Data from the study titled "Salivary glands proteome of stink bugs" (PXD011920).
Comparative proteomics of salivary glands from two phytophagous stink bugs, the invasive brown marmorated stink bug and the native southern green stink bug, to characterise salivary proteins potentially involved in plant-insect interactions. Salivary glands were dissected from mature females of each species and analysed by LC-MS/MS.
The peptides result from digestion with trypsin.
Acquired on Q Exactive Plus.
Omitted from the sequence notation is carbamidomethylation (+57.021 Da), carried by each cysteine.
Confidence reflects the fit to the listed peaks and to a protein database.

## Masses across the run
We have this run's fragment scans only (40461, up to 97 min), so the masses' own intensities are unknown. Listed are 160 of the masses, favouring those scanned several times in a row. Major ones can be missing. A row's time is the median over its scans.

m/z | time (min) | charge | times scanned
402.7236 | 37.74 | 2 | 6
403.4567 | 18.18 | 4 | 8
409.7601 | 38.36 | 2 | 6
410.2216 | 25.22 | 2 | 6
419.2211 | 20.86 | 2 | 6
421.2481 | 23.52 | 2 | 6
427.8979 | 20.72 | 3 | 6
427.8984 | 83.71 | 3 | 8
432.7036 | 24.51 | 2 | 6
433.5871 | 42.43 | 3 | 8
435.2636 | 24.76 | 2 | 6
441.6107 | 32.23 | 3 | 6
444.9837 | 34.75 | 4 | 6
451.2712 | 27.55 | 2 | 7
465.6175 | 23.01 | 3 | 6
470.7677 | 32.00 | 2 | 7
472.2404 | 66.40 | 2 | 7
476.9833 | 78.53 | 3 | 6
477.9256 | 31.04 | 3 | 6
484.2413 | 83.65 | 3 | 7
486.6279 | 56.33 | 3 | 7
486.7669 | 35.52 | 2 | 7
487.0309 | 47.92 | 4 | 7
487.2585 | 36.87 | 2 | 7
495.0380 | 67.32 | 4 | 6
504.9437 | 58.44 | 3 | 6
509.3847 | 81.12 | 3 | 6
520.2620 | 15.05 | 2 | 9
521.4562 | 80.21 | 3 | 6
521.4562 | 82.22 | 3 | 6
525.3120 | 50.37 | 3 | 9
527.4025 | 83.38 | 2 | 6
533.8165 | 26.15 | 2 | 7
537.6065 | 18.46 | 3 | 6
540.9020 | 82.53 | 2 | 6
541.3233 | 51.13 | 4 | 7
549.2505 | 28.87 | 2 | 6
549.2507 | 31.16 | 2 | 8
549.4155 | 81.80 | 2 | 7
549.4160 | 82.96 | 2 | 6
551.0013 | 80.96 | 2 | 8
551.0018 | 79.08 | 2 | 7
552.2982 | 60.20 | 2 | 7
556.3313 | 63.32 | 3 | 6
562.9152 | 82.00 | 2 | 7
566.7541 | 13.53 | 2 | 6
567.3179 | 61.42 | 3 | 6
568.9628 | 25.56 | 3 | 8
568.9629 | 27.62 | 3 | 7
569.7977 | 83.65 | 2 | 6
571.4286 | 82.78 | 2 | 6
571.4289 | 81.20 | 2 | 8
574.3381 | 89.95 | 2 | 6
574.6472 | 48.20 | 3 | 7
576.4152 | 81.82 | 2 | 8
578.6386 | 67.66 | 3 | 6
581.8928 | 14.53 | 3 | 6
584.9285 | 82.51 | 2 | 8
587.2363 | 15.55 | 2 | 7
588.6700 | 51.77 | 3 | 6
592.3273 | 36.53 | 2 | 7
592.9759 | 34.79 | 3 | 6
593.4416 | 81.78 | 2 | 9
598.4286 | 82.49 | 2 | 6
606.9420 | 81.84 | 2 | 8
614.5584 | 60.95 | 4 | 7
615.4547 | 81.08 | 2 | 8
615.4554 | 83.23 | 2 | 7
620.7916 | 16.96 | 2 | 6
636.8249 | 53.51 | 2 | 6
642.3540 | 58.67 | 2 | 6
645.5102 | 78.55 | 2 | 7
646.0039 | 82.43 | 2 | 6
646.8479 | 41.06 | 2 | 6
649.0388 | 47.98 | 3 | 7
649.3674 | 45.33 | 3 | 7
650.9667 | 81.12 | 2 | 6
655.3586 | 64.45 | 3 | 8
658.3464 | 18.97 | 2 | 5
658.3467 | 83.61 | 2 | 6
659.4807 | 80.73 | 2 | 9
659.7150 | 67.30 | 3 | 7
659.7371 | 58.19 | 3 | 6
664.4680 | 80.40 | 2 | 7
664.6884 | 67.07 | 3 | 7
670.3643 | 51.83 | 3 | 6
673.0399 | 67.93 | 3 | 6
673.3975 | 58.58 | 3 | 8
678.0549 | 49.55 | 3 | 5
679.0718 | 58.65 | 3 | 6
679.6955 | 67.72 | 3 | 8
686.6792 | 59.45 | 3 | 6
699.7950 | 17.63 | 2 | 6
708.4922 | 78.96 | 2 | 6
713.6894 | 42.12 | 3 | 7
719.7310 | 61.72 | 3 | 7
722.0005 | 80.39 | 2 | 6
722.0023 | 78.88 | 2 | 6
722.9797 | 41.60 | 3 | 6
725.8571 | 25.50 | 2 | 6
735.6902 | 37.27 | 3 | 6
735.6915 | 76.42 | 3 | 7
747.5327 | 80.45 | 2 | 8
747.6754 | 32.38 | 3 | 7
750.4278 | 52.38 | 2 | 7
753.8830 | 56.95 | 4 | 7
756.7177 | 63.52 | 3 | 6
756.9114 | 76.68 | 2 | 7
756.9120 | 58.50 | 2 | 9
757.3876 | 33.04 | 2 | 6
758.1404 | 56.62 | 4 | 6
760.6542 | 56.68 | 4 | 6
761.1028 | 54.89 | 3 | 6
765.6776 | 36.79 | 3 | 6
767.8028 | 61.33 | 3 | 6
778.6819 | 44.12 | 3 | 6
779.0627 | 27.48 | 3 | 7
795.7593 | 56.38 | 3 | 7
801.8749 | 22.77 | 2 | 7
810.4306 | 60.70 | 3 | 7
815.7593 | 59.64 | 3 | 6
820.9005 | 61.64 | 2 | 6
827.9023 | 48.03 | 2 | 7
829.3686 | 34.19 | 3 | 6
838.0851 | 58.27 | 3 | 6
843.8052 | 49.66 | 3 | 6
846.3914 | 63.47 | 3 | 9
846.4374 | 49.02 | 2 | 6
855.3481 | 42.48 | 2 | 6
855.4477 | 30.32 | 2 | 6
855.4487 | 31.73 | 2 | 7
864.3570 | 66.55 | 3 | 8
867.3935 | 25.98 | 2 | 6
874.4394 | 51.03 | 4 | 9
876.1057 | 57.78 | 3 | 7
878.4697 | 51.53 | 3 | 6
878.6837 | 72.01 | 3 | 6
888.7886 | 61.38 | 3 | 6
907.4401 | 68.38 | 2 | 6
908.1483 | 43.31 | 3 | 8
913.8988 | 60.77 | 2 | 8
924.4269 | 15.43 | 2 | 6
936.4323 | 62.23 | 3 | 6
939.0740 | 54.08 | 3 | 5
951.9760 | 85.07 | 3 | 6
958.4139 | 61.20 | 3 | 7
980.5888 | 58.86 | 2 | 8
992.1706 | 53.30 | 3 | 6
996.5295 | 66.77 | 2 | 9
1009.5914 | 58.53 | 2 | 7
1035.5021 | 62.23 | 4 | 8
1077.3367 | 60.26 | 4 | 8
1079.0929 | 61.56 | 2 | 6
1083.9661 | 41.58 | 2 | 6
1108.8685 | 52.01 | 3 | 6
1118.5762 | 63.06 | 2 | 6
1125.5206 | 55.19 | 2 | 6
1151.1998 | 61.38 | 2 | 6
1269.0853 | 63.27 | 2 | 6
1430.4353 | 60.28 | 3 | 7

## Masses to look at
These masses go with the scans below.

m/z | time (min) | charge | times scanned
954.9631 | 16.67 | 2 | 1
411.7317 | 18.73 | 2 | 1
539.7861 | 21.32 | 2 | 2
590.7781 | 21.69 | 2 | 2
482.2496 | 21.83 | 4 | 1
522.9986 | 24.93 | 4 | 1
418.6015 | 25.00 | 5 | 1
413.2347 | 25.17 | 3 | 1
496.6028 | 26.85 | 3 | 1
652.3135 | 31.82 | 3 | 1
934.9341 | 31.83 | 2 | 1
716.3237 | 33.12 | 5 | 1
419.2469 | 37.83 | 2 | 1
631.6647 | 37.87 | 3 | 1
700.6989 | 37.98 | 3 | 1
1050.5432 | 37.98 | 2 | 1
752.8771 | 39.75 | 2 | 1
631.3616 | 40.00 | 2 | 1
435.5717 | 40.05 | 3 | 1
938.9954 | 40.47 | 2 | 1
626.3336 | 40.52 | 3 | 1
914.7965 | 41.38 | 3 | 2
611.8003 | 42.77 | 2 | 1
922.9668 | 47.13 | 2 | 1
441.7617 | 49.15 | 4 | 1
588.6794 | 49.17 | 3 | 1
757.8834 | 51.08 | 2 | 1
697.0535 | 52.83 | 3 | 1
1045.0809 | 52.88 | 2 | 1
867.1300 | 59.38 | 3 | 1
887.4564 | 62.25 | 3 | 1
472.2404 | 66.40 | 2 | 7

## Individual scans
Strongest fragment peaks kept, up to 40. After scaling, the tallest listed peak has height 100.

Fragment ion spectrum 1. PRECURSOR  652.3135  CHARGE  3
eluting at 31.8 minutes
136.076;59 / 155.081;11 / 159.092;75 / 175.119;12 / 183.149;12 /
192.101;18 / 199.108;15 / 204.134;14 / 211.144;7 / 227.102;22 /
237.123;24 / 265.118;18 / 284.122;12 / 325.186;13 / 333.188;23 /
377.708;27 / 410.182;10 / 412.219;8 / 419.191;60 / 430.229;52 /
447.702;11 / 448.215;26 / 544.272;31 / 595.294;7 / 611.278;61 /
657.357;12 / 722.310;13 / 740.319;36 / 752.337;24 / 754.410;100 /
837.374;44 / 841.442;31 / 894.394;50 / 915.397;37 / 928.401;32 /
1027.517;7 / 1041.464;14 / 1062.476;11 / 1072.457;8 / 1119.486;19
Interpretation: no reliable match

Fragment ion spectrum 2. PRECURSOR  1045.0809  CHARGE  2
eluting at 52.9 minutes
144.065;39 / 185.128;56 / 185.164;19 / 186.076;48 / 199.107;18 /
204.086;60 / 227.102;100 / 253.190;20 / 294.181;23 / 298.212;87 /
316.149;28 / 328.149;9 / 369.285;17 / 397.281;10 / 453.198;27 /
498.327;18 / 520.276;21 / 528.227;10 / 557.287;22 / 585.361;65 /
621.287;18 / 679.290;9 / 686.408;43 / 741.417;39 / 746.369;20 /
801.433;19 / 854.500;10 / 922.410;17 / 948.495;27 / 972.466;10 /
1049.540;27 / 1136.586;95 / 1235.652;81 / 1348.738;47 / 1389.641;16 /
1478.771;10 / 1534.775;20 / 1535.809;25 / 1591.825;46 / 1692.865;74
Interpretation: LALVTGGEIVSTFDTPELVK
Est. probability: 90%
Alternative assignments: none
Peak identities: 585.361 is y5, 686.408 is y6, 801.433 is y7, 948.495 is y8, 1049.540 is y9, 1136.586 is y10, 1235.652 is y11, 1348.738 is y12, 1591.825 is y15, 1692.865 is y16, 185.128 is b2, 298.212 is b3, 397.281 is b4, 498.327 is b5, 741.417 is b8, 854.500 is b9, 369.285 is a4, 199.107 is internal TP, 227.102 is internal PE, 328.149 is internal TPE

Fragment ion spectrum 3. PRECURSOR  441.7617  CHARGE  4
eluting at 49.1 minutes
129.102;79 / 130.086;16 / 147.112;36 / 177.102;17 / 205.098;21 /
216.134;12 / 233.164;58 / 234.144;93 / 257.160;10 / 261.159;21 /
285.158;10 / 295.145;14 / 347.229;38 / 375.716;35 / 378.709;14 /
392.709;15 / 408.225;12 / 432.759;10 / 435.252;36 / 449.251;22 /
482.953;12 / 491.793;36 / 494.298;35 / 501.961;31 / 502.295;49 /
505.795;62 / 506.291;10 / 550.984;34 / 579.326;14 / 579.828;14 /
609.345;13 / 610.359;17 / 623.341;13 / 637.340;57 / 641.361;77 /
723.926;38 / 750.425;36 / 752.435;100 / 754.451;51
Interpretation: IFGGGIKSHLLFFLSK
Est. probability: 99%
Alternative assignments: none
Peak identities: 147.112 is y1, 234.144 is y2, 347.229 is y3, 494.298 is y4, 641.361 is y5, 754.451 is y6, 610.359 is y10(2+), 723.926 is y13(2+), 482.953 is y13(3+), 752.435 is y14(2+), 501.961 is y14(3+), 550.984 is y15(3+), 261.159 is b2, 449.251 is b9(2+), 505.795 is b10(2+), 129.102 is y1-H2O, 130.086 is y1-NH3, 216.134 is y2-H2O, 233.164 is a2, 177.102 is internal FG-CO, 205.098 is internal FG, 285.158 is internal GGGI, 295.145 is internal FF, 408.225 is internal LFF, 502.295 is y14(3+)+i

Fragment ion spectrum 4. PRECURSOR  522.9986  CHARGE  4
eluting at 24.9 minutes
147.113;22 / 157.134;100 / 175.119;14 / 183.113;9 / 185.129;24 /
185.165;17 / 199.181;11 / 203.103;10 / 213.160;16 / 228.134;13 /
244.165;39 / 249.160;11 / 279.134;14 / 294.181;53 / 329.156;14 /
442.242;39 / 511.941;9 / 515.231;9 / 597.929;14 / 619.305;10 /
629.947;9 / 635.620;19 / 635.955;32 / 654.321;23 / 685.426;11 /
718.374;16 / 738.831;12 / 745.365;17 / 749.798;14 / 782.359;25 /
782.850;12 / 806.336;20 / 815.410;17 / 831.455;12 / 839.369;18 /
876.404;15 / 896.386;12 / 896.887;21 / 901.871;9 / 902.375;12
Interpretation: ALLNNSHYYHMAQHDFK
Est. probability: 99%
Alternative assignments: none
Peak identities: 147.113 is y1, 294.181 is y2, 745.365 is y6, 876.404 is y7, 738.831 is y11(2+), 839.369 is y13(2+), 896.386 is y14(2+), 597.929 is y14(3+), 635.620 is y15(3+), 185.129 is b2, 329.156 is y5-NH3(2+), 157.134 is a2, 228.134 is internal LN, 635.955 is y15(3+)+i, 896.887 is y14(2+)+i

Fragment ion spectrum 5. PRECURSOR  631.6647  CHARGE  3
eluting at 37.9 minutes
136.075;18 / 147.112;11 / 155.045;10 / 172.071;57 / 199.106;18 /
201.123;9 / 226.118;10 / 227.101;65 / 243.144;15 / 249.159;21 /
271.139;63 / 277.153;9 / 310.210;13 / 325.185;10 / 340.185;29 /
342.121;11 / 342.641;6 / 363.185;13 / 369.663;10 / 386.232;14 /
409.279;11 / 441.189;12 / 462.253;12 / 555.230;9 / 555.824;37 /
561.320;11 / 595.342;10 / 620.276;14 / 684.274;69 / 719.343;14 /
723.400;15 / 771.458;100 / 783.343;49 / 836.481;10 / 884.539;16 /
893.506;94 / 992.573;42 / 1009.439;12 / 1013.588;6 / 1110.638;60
Interpretation: GHM[Oxidation]VNEVPEIPLVVTDK
Est. probability: 98%
Alternative assignments: none
Peak identities: 147.112 is y1, 363.185 is y3, 462.253 is y4, 561.320 is y5, 771.458 is y7, 386.232 is y7(2+), 884.539 is y8, 1013.588 is y9, 1110.638 is y10, 555.824 is y10(2+), 342.121 is b3, 441.189 is b4, 555.230 is b5, 684.274 is b6, 342.641 is b6(2+), 783.343 is b7, 1009.439 is b9, 620.276 is b6-CH4SO, 719.343 is b7-CH4SO, 199.106 is internal PE-CO, 201.123 is internal VT, 227.101 is internal PE, 310.210 is internal PLV, 340.185 is internal PEI, 409.279 is internal PLVV
Further peaks fit a co-eluting peptide: GNVVGIQTSFLK, 2+, precursor 631.86. Ions: 172.071 is b2, 271.139 is b3, 595.342 is y5, 723.400 is y6, 836.481 is y7, 893.506 is y8, 992.573 is y9

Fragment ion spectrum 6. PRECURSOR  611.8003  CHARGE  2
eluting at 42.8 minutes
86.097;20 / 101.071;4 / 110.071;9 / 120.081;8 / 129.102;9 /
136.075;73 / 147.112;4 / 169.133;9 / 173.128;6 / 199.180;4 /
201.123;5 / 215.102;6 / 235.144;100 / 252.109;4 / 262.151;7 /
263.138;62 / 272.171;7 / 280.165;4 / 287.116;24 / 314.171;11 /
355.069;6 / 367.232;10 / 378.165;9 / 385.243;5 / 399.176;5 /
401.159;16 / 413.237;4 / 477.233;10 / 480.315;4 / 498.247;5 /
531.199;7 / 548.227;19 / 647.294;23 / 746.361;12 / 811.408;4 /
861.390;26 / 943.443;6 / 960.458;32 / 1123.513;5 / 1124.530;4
Interpretation: VYVDVVFNHM
Est. probability: 99%
Alternative assignments: none
Peak identities: 287.116 is y2, 401.159 is y3, 548.227 is y4, 647.294 is y5, 746.361 is y6, 861.390 is y7, 960.458 is y8, 1123.513 is y9, 263.138 is b2, 477.233 is b4, 531.199 is y4-NH3, 235.144 is a2, 215.102 is internal VD, 252.109 is internal NH, 314.171 is internal VDV, 378.165 is internal YVD, 399.176 is internal FNH, 413.237 is internal VDVV, 498.247 is internal VFNH, 110.071 is imm H, 120.081 is imm F, 136.075 is imm Y

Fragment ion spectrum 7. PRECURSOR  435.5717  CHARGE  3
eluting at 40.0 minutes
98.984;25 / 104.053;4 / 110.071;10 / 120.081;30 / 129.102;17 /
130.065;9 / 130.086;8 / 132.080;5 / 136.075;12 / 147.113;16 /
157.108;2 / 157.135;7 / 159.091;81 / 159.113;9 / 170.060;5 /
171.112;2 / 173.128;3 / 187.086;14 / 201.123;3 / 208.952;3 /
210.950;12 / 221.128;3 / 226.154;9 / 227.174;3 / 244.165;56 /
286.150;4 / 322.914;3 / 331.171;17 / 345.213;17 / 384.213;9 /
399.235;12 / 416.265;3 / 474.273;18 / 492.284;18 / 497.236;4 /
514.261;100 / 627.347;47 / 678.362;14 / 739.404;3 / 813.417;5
Interpretation: REIDLWFTPK
Est. probability: 99%
Alternative assignments: none
Peak identities: 147.113 is y1, 244.165 is y2, 345.213 is y3, 492.284 is y4, 678.362 is y5, 286.150 is b2, 399.235 is b3, 514.261 is b4, 627.347 is b5, 813.417 is b6, 129.102 is y1-H2O, 130.086 is y1-NH3, 226.154 is y2-H2O, 474.273 is y4-H2O, 331.171 is y5-NH3(2+), 497.236 is b4-NH3, 120.081 is imm F, 159.091 is imm W

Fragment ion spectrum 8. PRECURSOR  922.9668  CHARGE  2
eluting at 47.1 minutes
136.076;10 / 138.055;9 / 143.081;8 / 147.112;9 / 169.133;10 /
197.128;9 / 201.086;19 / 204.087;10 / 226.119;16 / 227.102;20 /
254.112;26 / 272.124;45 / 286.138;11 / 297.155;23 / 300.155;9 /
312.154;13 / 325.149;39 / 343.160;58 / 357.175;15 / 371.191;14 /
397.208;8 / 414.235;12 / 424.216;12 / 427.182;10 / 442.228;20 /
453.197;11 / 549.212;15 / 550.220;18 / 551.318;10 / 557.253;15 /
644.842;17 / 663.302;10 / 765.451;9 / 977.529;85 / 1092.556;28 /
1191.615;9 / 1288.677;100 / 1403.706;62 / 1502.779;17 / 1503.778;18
Interpretation: EAAAVDPVDPDTLFSAVK
Est. probability: 99%
Alternative assignments: none
Peak identities: 147.112 is y1, 551.318 is y5, 765.451 is y7, 977.529 is y9, 1092.556 is y10, 1191.615 is y11, 1288.677 is y12, 644.842 is y12(2+), 1403.706 is y13, 1502.779 is y14, 201.086 is b2, 272.124 is b3, 343.160 is b4, 442.228 is b5, 557.253 is b6, 254.112 is b3-H2O, 325.149 is b4-H2O, 424.216 is b5-H2O, 414.235 is a5, 143.081 is internal AA, 169.133 is internal PV-CO, 197.128 is internal PV, 286.138 is internal AVD, 312.154 is internal VDP, 357.175 is internal AAVD, 427.182 is internal DPVD, 1503.778 is y14+i

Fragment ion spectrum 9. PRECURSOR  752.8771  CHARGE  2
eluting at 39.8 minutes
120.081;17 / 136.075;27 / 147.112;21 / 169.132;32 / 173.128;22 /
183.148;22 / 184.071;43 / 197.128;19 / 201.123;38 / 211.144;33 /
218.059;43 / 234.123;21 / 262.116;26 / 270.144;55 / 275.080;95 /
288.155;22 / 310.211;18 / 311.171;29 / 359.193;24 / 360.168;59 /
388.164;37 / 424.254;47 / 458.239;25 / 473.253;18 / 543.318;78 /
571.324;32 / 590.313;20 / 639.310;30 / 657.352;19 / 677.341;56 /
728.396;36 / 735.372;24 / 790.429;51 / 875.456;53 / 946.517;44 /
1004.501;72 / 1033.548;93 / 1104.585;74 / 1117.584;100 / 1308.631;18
Interpretation: GCGIIEFANPDLAK
Est. probability: 99%
Alternative assignments: none
Peak identities: 147.112 is y1, 657.352 is y6, 728.396 is y7, 875.456 is y8, 1004.501 is y9, 1117.584 is y10, 218.059 is b2, 275.080 is b3, 388.164 is b4, 201.123 is y2-NH3, 360.168 is a4, 120.081 is imm F
Further peaks fit a co-eluting peptide: LSSLASGVISSIQDK, 2+, precursor 752.91. Ions: 288.155 is b3, 590.313 is y5, 677.341 is y6, 790.429 is y7, 946.517 is y9, 1033.548 is y10, 1104.585 is y11

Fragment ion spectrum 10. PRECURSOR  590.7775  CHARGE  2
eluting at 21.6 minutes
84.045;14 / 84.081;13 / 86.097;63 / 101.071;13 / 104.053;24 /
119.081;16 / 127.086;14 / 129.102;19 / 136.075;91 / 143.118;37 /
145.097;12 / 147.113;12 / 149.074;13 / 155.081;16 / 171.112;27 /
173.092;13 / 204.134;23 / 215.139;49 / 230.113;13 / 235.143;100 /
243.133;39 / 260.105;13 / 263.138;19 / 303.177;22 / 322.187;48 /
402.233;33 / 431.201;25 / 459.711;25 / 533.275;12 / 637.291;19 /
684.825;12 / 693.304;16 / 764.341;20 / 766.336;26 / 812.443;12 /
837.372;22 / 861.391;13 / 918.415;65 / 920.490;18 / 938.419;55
Interpretation: LETAEEADFR
Est. probability: 99%
Alternative assignments: none
Peak identities: 322.187 is y2, 637.291 is y5, 766.336 is y6, 837.372 is y7, 938.419 is y8, 243.133 is b2, 215.139 is a2, 84.045 is imm E-H2O, 86.097 is imm L/I

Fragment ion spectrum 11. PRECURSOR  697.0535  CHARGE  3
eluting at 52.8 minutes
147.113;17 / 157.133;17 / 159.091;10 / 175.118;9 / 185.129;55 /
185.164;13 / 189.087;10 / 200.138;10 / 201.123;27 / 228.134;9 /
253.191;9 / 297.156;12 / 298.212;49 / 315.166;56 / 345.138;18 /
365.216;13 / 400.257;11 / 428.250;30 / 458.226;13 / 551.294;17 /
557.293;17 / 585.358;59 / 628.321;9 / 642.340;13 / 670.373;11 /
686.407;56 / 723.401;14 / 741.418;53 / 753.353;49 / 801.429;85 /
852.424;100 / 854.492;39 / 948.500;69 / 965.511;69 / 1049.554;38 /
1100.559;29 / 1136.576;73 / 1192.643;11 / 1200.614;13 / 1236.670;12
Same neutral mass as scan 2, at another charge and at about the same time. Shared peaks include that scan's b8, b9, y5, y6, y7, y8, y9 and y10.
Interpretation: LALVTGGEIVSTFDTPELVK
Est. probability: 99%
Alternative assignments: none
Peak identities: 147.113 is y1, 585.358 is y5, 686.407 is y6, 801.429 is y7, 948.500 is y8, 1049.554 is y9, 1136.576 is y10, 185.129 is b2, 298.212 is b3, 741.418 is b8, 854.492 is b9, 723.401 is b8-H2O, 157.133 is a2, 189.087 is internal ST, 201.123 is internal VT, 315.166 is internal VTGG, 345.138 is internal TGGE

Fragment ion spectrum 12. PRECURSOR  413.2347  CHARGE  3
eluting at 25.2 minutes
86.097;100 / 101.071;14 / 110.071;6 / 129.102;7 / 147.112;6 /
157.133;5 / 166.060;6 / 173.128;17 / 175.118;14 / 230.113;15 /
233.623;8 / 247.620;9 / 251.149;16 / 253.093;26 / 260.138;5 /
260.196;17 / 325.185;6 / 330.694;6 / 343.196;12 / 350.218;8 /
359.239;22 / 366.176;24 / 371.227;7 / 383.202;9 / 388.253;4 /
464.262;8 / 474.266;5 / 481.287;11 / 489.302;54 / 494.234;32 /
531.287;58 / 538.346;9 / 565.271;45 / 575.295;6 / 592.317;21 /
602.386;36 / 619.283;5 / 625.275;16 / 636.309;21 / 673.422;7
Interpretation: IHVNQIGDALR at M+2
Est. probability: 99%
Alternative assignments: none
Peak identities: 175.118 is y1, 359.239 is y3, 474.266 is y4, 531.287 is y5, 251.149 is b2, 350.218 is b3, 464.262 is b4, 592.317 is b5, 575.295 is b5-NH3, 86.097 is imm L/I, 101.071 is imm Q, 110.071 is imm H

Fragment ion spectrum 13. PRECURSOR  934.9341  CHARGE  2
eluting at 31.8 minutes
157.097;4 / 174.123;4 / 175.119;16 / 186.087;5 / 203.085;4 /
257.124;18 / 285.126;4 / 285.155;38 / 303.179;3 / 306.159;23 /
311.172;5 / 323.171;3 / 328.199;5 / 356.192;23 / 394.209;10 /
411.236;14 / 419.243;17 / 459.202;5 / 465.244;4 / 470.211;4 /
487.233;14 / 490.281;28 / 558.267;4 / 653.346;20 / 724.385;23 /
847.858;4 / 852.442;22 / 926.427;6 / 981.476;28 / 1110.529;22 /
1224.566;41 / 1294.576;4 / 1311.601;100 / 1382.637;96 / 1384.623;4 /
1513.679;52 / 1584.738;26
Interpretation: VGQAMASNEEQAYAIMR
Est. probability: 99%
Alternative assignments: none
Peak identities: 175.119 is y1, 306.159 is y2, 419.243 is y3, 490.281 is y4, 653.346 is y5, 724.385 is y6, 852.442 is y7, 981.476 is y8, 1110.529 is y9, 1224.566 is y10, 1311.601 is y11, 1382.637 is y12, 1513.679 is y13, 157.097 is b2, 285.155 is b3, 356.192 is b4, 487.233 is b5, 558.267 is b6, 1294.576 is y11-NH3, 470.211 is b5-NH3, 328.199 is a4, 926.427 is precursor-NH3(2+), 186.087 is internal GQ, 203.085 is internal AM, 257.124 is internal GQA

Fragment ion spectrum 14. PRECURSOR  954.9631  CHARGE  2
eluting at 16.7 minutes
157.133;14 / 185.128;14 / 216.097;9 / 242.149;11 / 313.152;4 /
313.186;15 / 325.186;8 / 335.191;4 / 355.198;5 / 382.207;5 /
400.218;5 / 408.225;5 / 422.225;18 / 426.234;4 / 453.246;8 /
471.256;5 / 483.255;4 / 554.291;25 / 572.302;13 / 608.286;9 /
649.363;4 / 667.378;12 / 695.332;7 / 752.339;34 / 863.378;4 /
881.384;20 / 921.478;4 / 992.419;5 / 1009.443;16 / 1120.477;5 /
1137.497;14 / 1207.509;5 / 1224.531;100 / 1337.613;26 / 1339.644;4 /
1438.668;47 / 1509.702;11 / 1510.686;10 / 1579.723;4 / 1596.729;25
Interpretation: ALQSATISQQEGSGESSTK
Est. probability: 99%
Alternative assignments: none
Peak identities: 335.191 is y3, 422.225 is y4, 608.286 is y6, 752.339 is y8, 881.384 is y9, 1009.443 is y10, 1137.497 is y11, 1224.531 is y12, 1337.613 is y13, 1438.668 is y14, 1509.702 is y15, 1596.729 is y16, 185.128 is b2, 313.186 is b3, 400.218 is b4, 471.256 is b5, 572.302 is b6, 863.378 is y9-H2O, 992.419 is y10-NH3, 1120.477 is y11-NH3, 1207.509 is y12-NH3, 382.207 is b4-H2O, 453.246 is b5-H2O, 554.291 is b6-H2O, 667.378 is b7-H2O, 157.133 is a2, 216.097 is internal QS, 242.149 is internal LQ

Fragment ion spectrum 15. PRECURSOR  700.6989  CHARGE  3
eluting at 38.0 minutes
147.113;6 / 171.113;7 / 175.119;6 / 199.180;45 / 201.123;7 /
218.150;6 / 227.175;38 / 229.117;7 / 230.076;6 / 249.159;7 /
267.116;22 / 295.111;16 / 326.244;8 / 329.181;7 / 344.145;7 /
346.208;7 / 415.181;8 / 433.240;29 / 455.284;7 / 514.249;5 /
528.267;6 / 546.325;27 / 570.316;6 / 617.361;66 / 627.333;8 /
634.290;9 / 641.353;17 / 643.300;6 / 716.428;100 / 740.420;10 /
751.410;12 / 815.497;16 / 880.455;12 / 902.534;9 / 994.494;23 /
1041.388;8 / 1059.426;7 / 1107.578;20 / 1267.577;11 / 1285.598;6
Interpretation: LIVEDAVNDDNSVVALSQAK
Est. probability: 99%
Alternative assignments: none
Peak identities: 147.113 is y1, 218.150 is y2, 346.208 is y3, 433.240 is y4, 546.325 is y5, 617.361 is y6, 716.428 is y7, 815.497 is y8, 902.534 is y9, 227.175 is b2, 326.244 is b3, 455.284 is b4, 570.316 is b5, 641.353 is b6, 740.420 is b7, 1285.598 is b12, 201.123 is y2-NH3, 329.181 is y3-NH3, 1267.577 is b12-H2O, 199.180 is a2, 171.113 is internal AV, 229.117 is internal VE, 230.076 is internal ND, 344.145 is internal VED, 415.181 is internal VEDA

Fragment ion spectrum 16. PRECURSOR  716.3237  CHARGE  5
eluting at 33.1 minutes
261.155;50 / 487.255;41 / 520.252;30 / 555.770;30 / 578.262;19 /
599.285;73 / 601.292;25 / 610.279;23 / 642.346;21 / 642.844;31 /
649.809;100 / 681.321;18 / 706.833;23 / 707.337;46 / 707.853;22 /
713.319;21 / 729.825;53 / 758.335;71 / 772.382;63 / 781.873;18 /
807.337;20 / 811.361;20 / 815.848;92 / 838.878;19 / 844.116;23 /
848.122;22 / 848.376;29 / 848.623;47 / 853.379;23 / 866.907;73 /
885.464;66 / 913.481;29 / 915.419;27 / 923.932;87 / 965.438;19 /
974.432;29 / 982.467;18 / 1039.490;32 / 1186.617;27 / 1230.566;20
Interpretation: GLSQGNHGFHIHEFGDNTNGCTSAGPHFNPENK
Est. probability: 70%
Alternative assignments: GLSQGLHGFHIHEFGDNTNGCTSAGPHFNPENK at M+1, probability 20%
The fragments do not clearly separate these candidates.
Peak identities (first sequence): 261.155 is y2, 487.255 is y4, 601.292 is y5, 982.467 is y8, 1039.490 is y9, 520.252 is y9(2+), 555.770 is y10(2+), 599.285 is y11(2+), 649.809 is y12(2+), 729.825 is y13(2+), 758.335 is y14(2+), 848.376 is y23(3+), 965.438 is y8-NH3

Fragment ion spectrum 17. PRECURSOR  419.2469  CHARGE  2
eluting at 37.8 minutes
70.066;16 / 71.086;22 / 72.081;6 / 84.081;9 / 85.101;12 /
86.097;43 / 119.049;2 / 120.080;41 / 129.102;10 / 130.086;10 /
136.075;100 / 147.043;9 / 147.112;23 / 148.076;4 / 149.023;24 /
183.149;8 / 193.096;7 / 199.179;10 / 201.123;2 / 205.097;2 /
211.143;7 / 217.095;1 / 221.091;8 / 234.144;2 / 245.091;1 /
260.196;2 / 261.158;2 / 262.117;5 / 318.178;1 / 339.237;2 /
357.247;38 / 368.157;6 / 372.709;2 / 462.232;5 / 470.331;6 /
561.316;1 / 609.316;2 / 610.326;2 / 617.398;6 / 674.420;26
Interpretation: YGFLPIK
Est. probability: 99%
Alternative assignments: none
Peak identities: 147.112 is y1, 260.196 is y2, 357.247 is y3, 470.331 is y4, 617.398 is y5, 674.420 is y6, 221.091 is b2, 368.157 is b3, 129.102 is y1-H2O, 130.086 is y1-NH3, 339.237 is y3-H2O, 193.096 is a2, 183.149 is internal LP-CO, 205.097 is internal GF, 211.143 is internal LP, 261.158 is internal FL, 318.178 is internal GFL, 70.066 is imm P, 84.081 is imm K-NH3, 86.097 is imm L/I, 120.080 is imm F, 136.075 is imm Y

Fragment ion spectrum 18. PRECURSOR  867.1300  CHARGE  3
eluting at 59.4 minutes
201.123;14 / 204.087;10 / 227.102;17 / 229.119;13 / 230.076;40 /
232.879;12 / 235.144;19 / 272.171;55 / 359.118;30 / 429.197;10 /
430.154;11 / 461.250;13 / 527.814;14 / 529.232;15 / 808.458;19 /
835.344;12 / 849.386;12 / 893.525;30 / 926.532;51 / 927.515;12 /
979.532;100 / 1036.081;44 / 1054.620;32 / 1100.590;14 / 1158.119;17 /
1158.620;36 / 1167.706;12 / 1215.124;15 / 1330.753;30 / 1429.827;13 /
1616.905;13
Interpretation: unassigned

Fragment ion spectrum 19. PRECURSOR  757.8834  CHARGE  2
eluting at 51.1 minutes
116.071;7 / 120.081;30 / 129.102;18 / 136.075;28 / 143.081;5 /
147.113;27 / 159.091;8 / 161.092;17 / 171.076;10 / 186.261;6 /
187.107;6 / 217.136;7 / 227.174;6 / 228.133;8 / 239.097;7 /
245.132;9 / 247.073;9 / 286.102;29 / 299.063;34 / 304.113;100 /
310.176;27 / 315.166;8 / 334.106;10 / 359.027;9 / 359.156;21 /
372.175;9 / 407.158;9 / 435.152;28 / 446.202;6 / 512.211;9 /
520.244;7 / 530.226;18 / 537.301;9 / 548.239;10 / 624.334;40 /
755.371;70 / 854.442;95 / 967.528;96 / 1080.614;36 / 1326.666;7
Interpretation: TSDMLLVMSNLYK
Est. probability: 99%
Alternative assignments: none
Peak identities: 147.113 is y1, 310.176 is y2, 537.301 is y4, 624.334 is y5, 755.371 is y6, 854.442 is y7, 967.528 is y8, 1080.614 is y9, 1326.666 is y11, 304.113 is b3, 435.152 is b4, 548.239 is b5, 129.102 is y1-H2O, 171.076 is b2-H2O, 286.102 is b3-H2O, 530.226 is b5-H2O, 161.092 is a2, 407.158 is a4, 520.244 is a5, 217.136 is internal ML-CO, 227.174 is internal LL, 228.133 is internal NL, 245.132 is internal ML, 247.073 is internal DM, 315.166 is internal SNL, 334.106 is internal SDM, 136.075 is imm Y

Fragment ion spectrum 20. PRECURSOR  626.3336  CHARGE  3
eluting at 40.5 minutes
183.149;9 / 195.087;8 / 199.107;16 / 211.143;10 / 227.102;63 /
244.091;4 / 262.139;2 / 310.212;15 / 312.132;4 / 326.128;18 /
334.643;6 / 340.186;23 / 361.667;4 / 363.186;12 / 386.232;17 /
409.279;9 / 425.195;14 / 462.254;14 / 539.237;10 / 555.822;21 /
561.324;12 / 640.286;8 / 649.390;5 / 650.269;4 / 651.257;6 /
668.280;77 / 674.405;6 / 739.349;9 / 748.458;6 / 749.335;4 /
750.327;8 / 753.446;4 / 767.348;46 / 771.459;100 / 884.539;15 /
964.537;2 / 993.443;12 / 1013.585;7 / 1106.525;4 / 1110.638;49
Against scan 5, this peptide measures about 15.99 Da lighter. Shared peaks include scan 5's y4, y5, y7, y7(2+), y8, y9, y10 and y10(2+). Moved by the same mass, divided by the ion's charge: scan 5's b3 to 326.128, b4 to 425.195, b5 to 539.237, b6 to 668.280, b6(2+) to 334.643.
Interpretation: GHMVNEVPEIPLVVTDK
Est. probability: 99%
Alternative assignments: none
Peak identities: 262.139 is y2, 363.186 is y3, 462.254 is y4, 561.324 is y5, 674.405 is y6, 771.459 is y7, 386.232 is y7(2+), 884.539 is y8, 1013.585 is y9, 1110.638 is y10, 555.822 is y10(2+), 195.087 is b2, 326.128 is b3, 425.195 is b4, 539.237 is b5, 668.280 is b6, 334.643 is b6(2+), 767.348 is b7, 993.443 is b9, 1106.525 is b10, 753.446 is y7-H2O, 650.269 is b6-H2O, 651.257 is b6-NH3, 749.335 is b7-H2O, 750.327 is b7-NH3, 640.286 is a6, 739.349 is a7, 183.149 is internal IP-CO, 199.107 is internal PE-CO, 211.143 is internal IP, 227.102 is internal PE, 244.091 is internal NE, 310.212 is internal PLV, 340.186 is internal PEI, 409.279 is internal PLVV, 649.390 is internal PEIPLV

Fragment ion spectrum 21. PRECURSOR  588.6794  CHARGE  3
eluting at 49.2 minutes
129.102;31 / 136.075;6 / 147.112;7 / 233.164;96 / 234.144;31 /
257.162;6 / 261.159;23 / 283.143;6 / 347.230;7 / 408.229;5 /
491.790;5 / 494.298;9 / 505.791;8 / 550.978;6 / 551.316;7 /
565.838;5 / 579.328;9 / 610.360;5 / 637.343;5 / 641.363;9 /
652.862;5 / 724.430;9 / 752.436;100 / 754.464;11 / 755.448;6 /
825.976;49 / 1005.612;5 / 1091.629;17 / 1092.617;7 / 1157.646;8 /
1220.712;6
The same neutral mass as scan 3, at another charge and at about the same time. The peaks in common include that scan's y1, y2, y3, y4, y5, y6, y10(2+) and y14(2+).
Interpretation: IFGGGIKSHLLFFLSK
Est. probability: 99%
Alternative assignments: none
Peak identities: 147.112 is y1, 234.144 is y2, 347.230 is y3, 494.298 is y4, 641.363 is y5, 754.464 is y6, 1091.629 is y9, 610.360 is y10(2+), 752.436 is y14(2+), 825.976 is y15(2+), 261.159 is b2, 505.791 is b10(2+), 129.102 is y1-H2O, 233.164 is a2, 408.229 is internal LFF

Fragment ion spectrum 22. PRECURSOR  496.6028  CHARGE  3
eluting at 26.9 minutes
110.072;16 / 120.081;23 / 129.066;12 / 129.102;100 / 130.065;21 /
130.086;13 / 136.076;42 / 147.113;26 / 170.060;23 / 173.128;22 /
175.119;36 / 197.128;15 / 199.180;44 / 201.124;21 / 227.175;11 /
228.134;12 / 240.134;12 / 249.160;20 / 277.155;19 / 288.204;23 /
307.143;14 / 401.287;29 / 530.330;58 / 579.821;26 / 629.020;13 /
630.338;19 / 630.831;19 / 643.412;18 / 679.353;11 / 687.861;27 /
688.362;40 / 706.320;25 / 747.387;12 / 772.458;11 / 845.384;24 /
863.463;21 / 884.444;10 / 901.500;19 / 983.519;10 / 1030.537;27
Interpretation: ISEKEEEIEIIR
Est. probability: 99%
Alternative assignments: none
Peak identities: 175.119 is y1, 288.204 is y2, 401.287 is y3, 530.330 is y4, 643.412 is y5, 772.458 is y6, 901.500 is y7, 1030.537 is y8, 579.821 is y9(2+), 687.861 is y11(2+), 201.124 is b2, 845.384 is b7, 679.353 is y11-NH3(2+), 173.128 is a2, 688.362 is y11(2+)+i

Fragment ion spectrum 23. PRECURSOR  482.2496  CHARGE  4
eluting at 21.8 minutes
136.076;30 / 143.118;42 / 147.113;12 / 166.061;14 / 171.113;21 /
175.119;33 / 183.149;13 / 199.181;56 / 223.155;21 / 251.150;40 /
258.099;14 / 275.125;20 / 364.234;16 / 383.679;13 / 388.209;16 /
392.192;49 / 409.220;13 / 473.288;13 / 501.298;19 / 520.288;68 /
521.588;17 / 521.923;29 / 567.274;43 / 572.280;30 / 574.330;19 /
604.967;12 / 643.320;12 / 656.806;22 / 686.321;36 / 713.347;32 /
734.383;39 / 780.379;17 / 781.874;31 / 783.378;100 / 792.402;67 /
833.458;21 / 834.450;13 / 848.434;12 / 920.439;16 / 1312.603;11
Interpretation: LIHHIYTQHPNYSFR
Est. probability: 99%
Alternative assignments: none
Peak identities: 175.119 is y1, 409.220 is y3, 572.280 is y4, 686.321 is y5, 783.378 is y6, 392.192 is y6(2+), 920.439 is y7, 1312.603 is y10, 656.806 is y10(2+), 713.347 is y11(2+), 781.874 is y12(2+), 521.588 is y12(3+), 567.274 is y13(3+), 604.967 is y14(3+), 364.234 is b3, 501.298 is b4, 251.150 is b4(2+), 383.679 is y6-NH3(2+), 199.181 is a2, 275.125 is internal HH, 388.209 is internal IHH, 136.076 is imm Y, 521.923 is y12(3+)+i

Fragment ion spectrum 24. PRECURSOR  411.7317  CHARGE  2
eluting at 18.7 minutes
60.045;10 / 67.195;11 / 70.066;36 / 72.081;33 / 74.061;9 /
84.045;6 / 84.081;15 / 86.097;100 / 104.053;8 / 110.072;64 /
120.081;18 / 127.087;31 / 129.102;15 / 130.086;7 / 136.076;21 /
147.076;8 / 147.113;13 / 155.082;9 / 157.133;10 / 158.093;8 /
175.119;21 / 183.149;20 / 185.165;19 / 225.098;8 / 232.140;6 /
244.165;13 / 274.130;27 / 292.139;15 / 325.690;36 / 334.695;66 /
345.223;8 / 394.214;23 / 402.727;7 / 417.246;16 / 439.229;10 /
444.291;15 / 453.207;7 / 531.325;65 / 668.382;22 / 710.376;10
Interpretation: no reliable match

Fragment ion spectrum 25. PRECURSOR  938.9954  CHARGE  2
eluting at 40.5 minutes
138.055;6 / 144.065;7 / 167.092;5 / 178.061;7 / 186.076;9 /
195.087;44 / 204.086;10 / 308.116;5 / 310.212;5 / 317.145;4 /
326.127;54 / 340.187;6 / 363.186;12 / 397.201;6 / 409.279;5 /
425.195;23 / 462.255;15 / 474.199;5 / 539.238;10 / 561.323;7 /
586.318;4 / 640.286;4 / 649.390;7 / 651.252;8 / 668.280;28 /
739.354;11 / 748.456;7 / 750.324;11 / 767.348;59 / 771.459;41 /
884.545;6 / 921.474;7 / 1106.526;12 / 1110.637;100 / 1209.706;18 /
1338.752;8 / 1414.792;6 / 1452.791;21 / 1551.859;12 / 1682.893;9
Same neutral mass as scan 20, at another charge and at about the same time. Recurring here: that scan's b7, b10, y3, y4, y5, y7, y8 and y10.
Interpretation: GHMVNEVPEIPLVVTDK
Est. probability: 99%
Alternative assignments: none
Peak identities: 363.186 is y3, 462.255 is y4, 561.323 is y5, 771.459 is y7, 884.545 is y8, 1110.637 is y10, 1209.706 is y11, 1338.752 is y12, 1452.791 is y13, 1551.859 is y14, 1682.893 is y15, 195.087 is b2, 326.127 is b3, 425.195 is b4, 539.238 is b5, 668.280 is b6, 767.348 is b7, 1106.526 is b10, 308.116 is b3-H2O, 651.252 is b6-NH3, 750.324 is b7-NH3, 167.092 is a2, 397.201 is a4, 640.286 is a6, 739.354 is a7, 310.212 is internal PLV, 340.187 is internal PEI, 409.279 is internal PLVV, 474.199 is internal MVNE, 649.390 is internal PEIPLV

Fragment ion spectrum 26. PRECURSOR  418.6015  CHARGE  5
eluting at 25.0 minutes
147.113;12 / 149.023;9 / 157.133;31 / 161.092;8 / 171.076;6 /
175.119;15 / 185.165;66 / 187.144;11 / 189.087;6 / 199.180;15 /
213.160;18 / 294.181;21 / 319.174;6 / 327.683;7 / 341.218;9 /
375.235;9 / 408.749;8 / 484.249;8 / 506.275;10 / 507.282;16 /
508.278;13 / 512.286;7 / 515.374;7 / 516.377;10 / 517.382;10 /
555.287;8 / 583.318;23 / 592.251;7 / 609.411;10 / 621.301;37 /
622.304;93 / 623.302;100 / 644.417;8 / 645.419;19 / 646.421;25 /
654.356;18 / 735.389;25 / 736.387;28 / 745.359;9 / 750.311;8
Same neutral mass as scan 4, in a different charge state and at about the same time. The peaks in common include that scan's y1, y2 and y6.
Interpretation: ALLNNSHYYHMAQHDFK
Est. probability: 60%
Alternative assignments: VATSPTFDGKLSDM[Oxidation]DDVFK, probability 10%
The fragments do not clearly separate these candidates.
Peak identities (first sequence): 147.113 is y1, 294.181 is y2, 745.359 is y6, 508.278 is b5-H2O, 157.133 is a2

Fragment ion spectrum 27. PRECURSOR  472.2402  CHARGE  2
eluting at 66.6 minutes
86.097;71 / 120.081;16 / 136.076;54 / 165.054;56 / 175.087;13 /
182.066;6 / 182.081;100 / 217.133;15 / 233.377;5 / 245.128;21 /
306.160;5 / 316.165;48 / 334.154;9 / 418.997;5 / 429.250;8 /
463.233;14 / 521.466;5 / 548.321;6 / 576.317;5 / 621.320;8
Interpretation: none found

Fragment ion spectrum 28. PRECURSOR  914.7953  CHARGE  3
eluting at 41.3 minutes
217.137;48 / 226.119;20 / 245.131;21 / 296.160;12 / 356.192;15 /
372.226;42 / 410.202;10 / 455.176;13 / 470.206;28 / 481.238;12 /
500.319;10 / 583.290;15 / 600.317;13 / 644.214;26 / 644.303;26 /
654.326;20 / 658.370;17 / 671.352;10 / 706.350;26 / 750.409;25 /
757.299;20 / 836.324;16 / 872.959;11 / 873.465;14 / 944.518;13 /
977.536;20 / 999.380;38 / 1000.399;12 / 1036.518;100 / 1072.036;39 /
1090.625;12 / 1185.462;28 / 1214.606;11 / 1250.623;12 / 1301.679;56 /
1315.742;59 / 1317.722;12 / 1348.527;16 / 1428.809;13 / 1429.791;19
Interpretation: MLAGNLAPDDGSGDLPQLNISYKPQK
Est. probability: 90%
Alternative assignments: none
Peak identities: 372.226 is y3, 500.319 is y4, 750.409 is y6, 977.536 is y8, 1090.625 is y9, 1315.742 is y11, 658.370 is y11(2+), 1428.809 is y12, 872.959 is y16(2+), 1036.518 is y19(2+), 1072.036 is y20(2+), 245.131 is b2, 600.317 is b6, 671.352 is b7, 470.206 is b5-NH3, 583.290 is b6-NH3, 654.326 is b7-NH3, 217.137 is a2, 226.119 is internal PQ, 356.192 is internal QLN, 873.465 is y16(2+)+i

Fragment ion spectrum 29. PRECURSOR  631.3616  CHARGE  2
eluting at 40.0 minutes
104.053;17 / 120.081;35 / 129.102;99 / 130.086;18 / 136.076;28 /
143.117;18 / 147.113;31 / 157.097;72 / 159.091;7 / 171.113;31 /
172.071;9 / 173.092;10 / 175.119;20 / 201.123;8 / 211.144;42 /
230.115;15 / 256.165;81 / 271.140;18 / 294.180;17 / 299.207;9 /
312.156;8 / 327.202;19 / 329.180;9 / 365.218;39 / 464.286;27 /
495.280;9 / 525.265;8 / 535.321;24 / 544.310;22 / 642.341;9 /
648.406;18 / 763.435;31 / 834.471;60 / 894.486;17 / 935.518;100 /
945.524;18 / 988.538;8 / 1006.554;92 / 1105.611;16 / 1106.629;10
Interpretation: GVVATADLAVAFK
Est. probability: 99%
Alternative assignments: none
Peak identities: 147.113 is y1, 294.180 is y2, 365.218 is y3, 464.286 is y4, 535.321 is y5, 648.406 is y6, 763.435 is y7, 834.471 is y8, 935.518 is y9, 1006.554 is y10, 157.097 is b2, 256.165 is b3, 327.202 is b4, 130.086 is y1-NH3, 988.538 is y10-H2O, 544.310 is y11-H2O(2+), 129.102 is a2, 299.207 is a4, 143.117 is internal VA-CO, 171.113 is internal VA, 173.092 is internal AT, 120.081 is imm F

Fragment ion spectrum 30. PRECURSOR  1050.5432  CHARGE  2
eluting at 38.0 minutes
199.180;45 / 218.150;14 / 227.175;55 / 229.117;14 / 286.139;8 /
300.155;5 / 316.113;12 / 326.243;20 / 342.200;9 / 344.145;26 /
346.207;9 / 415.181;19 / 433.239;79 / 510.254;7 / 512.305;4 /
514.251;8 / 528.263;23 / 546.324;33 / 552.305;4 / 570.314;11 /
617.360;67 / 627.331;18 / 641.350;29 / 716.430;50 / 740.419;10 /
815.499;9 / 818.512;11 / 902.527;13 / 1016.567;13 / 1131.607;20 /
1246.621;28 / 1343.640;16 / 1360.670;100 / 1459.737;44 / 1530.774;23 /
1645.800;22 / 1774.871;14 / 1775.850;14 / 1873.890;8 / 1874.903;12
The same neutral mass as scan 15, in a different charge state and at about the same time. Shared peaks include scan 15's y2, y3, y4, y5, y6, y7, y8 and y9.
Interpretation: LIVEDAVNDDNSVVALSQAK
Est. probability: 99%
Alternative assignments: none
Peak identities: 218.150 is y2, 346.207 is y3, 433.239 is y4, 546.324 is y5, 617.360 is y6, 716.430 is y7, 815.499 is y8, 902.527 is y9, 1016.567 is y10, 1131.607 is y11, 1246.621 is y12, 1360.670 is y13, 1459.737 is y14, 1530.774 is y15, 1645.800 is y16, 227.175 is b2, 326.243 is b3, 570.314 is b5, 641.350 is b6, 740.419 is b7, 1343.640 is y13-NH3, 552.305 is b5-H2O, 199.180 is a2, 229.117 is internal VE, 286.139 is internal DAV, 316.113 is internal EDA, 342.200 is internal IVE, 344.145 is internal VED, 415.181 is internal VEDA

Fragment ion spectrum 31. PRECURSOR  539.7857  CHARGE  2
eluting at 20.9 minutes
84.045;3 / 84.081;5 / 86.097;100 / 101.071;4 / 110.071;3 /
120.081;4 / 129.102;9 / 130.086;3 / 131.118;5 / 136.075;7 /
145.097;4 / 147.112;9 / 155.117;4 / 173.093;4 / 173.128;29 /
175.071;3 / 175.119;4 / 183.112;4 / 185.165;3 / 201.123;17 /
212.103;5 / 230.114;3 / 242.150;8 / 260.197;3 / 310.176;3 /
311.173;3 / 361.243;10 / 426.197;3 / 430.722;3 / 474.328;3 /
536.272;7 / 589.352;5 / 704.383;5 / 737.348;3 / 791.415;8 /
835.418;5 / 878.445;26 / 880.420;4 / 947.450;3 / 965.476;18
Interpretation: LSSSDDITIK
Est. probability: 99%
Alternative assignments: none
Peak identities: 147.112 is y1, 260.197 is y2, 361.243 is y3, 474.328 is y4, 589.352 is y5, 704.383 is y6, 791.415 is y7, 878.445 is y8, 965.476 is y9, 201.123 is b2, 129.102 is y1-H2O, 130.086 is y1-NH3, 430.722 is y8-H2O(2+), 183.112 is b2-H2O, 173.128 is a2, 175.071 is internal SS, 84.081 is imm K-NH3, 86.097 is imm L/I

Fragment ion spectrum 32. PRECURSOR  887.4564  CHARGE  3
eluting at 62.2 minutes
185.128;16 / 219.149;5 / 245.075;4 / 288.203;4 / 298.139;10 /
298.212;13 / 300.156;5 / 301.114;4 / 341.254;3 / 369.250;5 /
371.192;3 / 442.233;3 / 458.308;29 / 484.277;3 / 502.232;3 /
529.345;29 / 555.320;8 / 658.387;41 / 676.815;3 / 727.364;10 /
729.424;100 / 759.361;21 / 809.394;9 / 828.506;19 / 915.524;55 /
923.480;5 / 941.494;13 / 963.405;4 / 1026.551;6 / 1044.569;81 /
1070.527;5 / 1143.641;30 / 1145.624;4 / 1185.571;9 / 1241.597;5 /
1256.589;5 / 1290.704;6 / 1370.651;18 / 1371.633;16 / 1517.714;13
Interpretation: LALADAGDTIEDANFVESVAEAGILR
Est. probability: 99%
Alternative assignments: none
Peak identities: 288.203 is y2, 458.308 is y4, 529.345 is y5, 658.387 is y6, 729.424 is y7, 915.524 is y9, 1044.569 is y10, 1143.641 is y11, 1290.704 is y12, 185.128 is b2, 298.212 is b3, 369.250 is b4, 484.277 is b5, 555.320 is b6, 727.364 is b8, 941.494 is b10, 1070.527 is b11, 1185.571 is b12, 1256.589 is b13, 1370.651 is b14, 1517.714 is b15, 1026.551 is y10-H2O, 923.480 is b10-H2O, 341.254 is a4, 245.075 is internal ED, 300.156 is internal LAD, 301.114 is internal DAN, 371.192 is internal ALAD

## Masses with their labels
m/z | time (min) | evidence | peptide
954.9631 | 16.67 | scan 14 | ALQSATISQQEGSGESSTK
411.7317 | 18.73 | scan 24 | unknown
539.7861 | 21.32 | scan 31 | LSSSDDITIK
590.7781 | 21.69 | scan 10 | LETAEEADFR
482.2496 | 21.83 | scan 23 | LIHHIYTQHPNYSFR
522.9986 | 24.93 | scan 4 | ALLNNSHYYHMAQHDFK
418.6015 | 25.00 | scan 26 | ALLNNSHYYHMAQHDFK (uncertain)
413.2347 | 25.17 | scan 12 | IHVNQIGDALR at M+2
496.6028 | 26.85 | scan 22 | ISEKEEEIEIIR
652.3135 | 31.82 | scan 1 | unknown
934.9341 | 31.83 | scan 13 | VGQAMASNEEQAYAIMR
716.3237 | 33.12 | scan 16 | GLSQGNHGFHIHEFGDNTNGCTSAGPHFNPENK (uncertain)
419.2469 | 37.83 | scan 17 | YGFLPIK
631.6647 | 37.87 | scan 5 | GHM[Oxidation]VNEVPEIPLVVTDK
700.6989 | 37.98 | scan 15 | LIVEDAVNDDNSVVALSQAK
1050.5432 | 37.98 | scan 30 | LIVEDAVNDDNSVVALSQAK
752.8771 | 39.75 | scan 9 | GCGIIEFANPDLAK
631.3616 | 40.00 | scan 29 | GVVATADLAVAFK
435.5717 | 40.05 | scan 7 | REIDLWFTPK
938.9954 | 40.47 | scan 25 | GHMVNEVPEIPLVVTDK
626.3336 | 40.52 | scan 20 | GHMVNEVPEIPLVVTDK
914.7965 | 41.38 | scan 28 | MLAGNLAPDDGSGDLPQLNISYKPQK
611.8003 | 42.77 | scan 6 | VYVDVVFNHM
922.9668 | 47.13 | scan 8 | EAAAVDPVDPDTLFSAVK
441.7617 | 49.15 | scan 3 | IFGGGIKSHLLFFLSK
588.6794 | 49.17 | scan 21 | IFGGGIKSHLLFFLSK
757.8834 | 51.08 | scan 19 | TSDMLLVMSNLYK
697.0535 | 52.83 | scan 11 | LALVTGGEIVSTFDTPELVK
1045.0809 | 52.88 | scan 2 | LALVTGGEIVSTFDTPELVK
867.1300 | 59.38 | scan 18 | unknown
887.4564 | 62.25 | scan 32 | LALADAGDTIEDANFVESVAEAGILR
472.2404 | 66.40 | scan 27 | unknown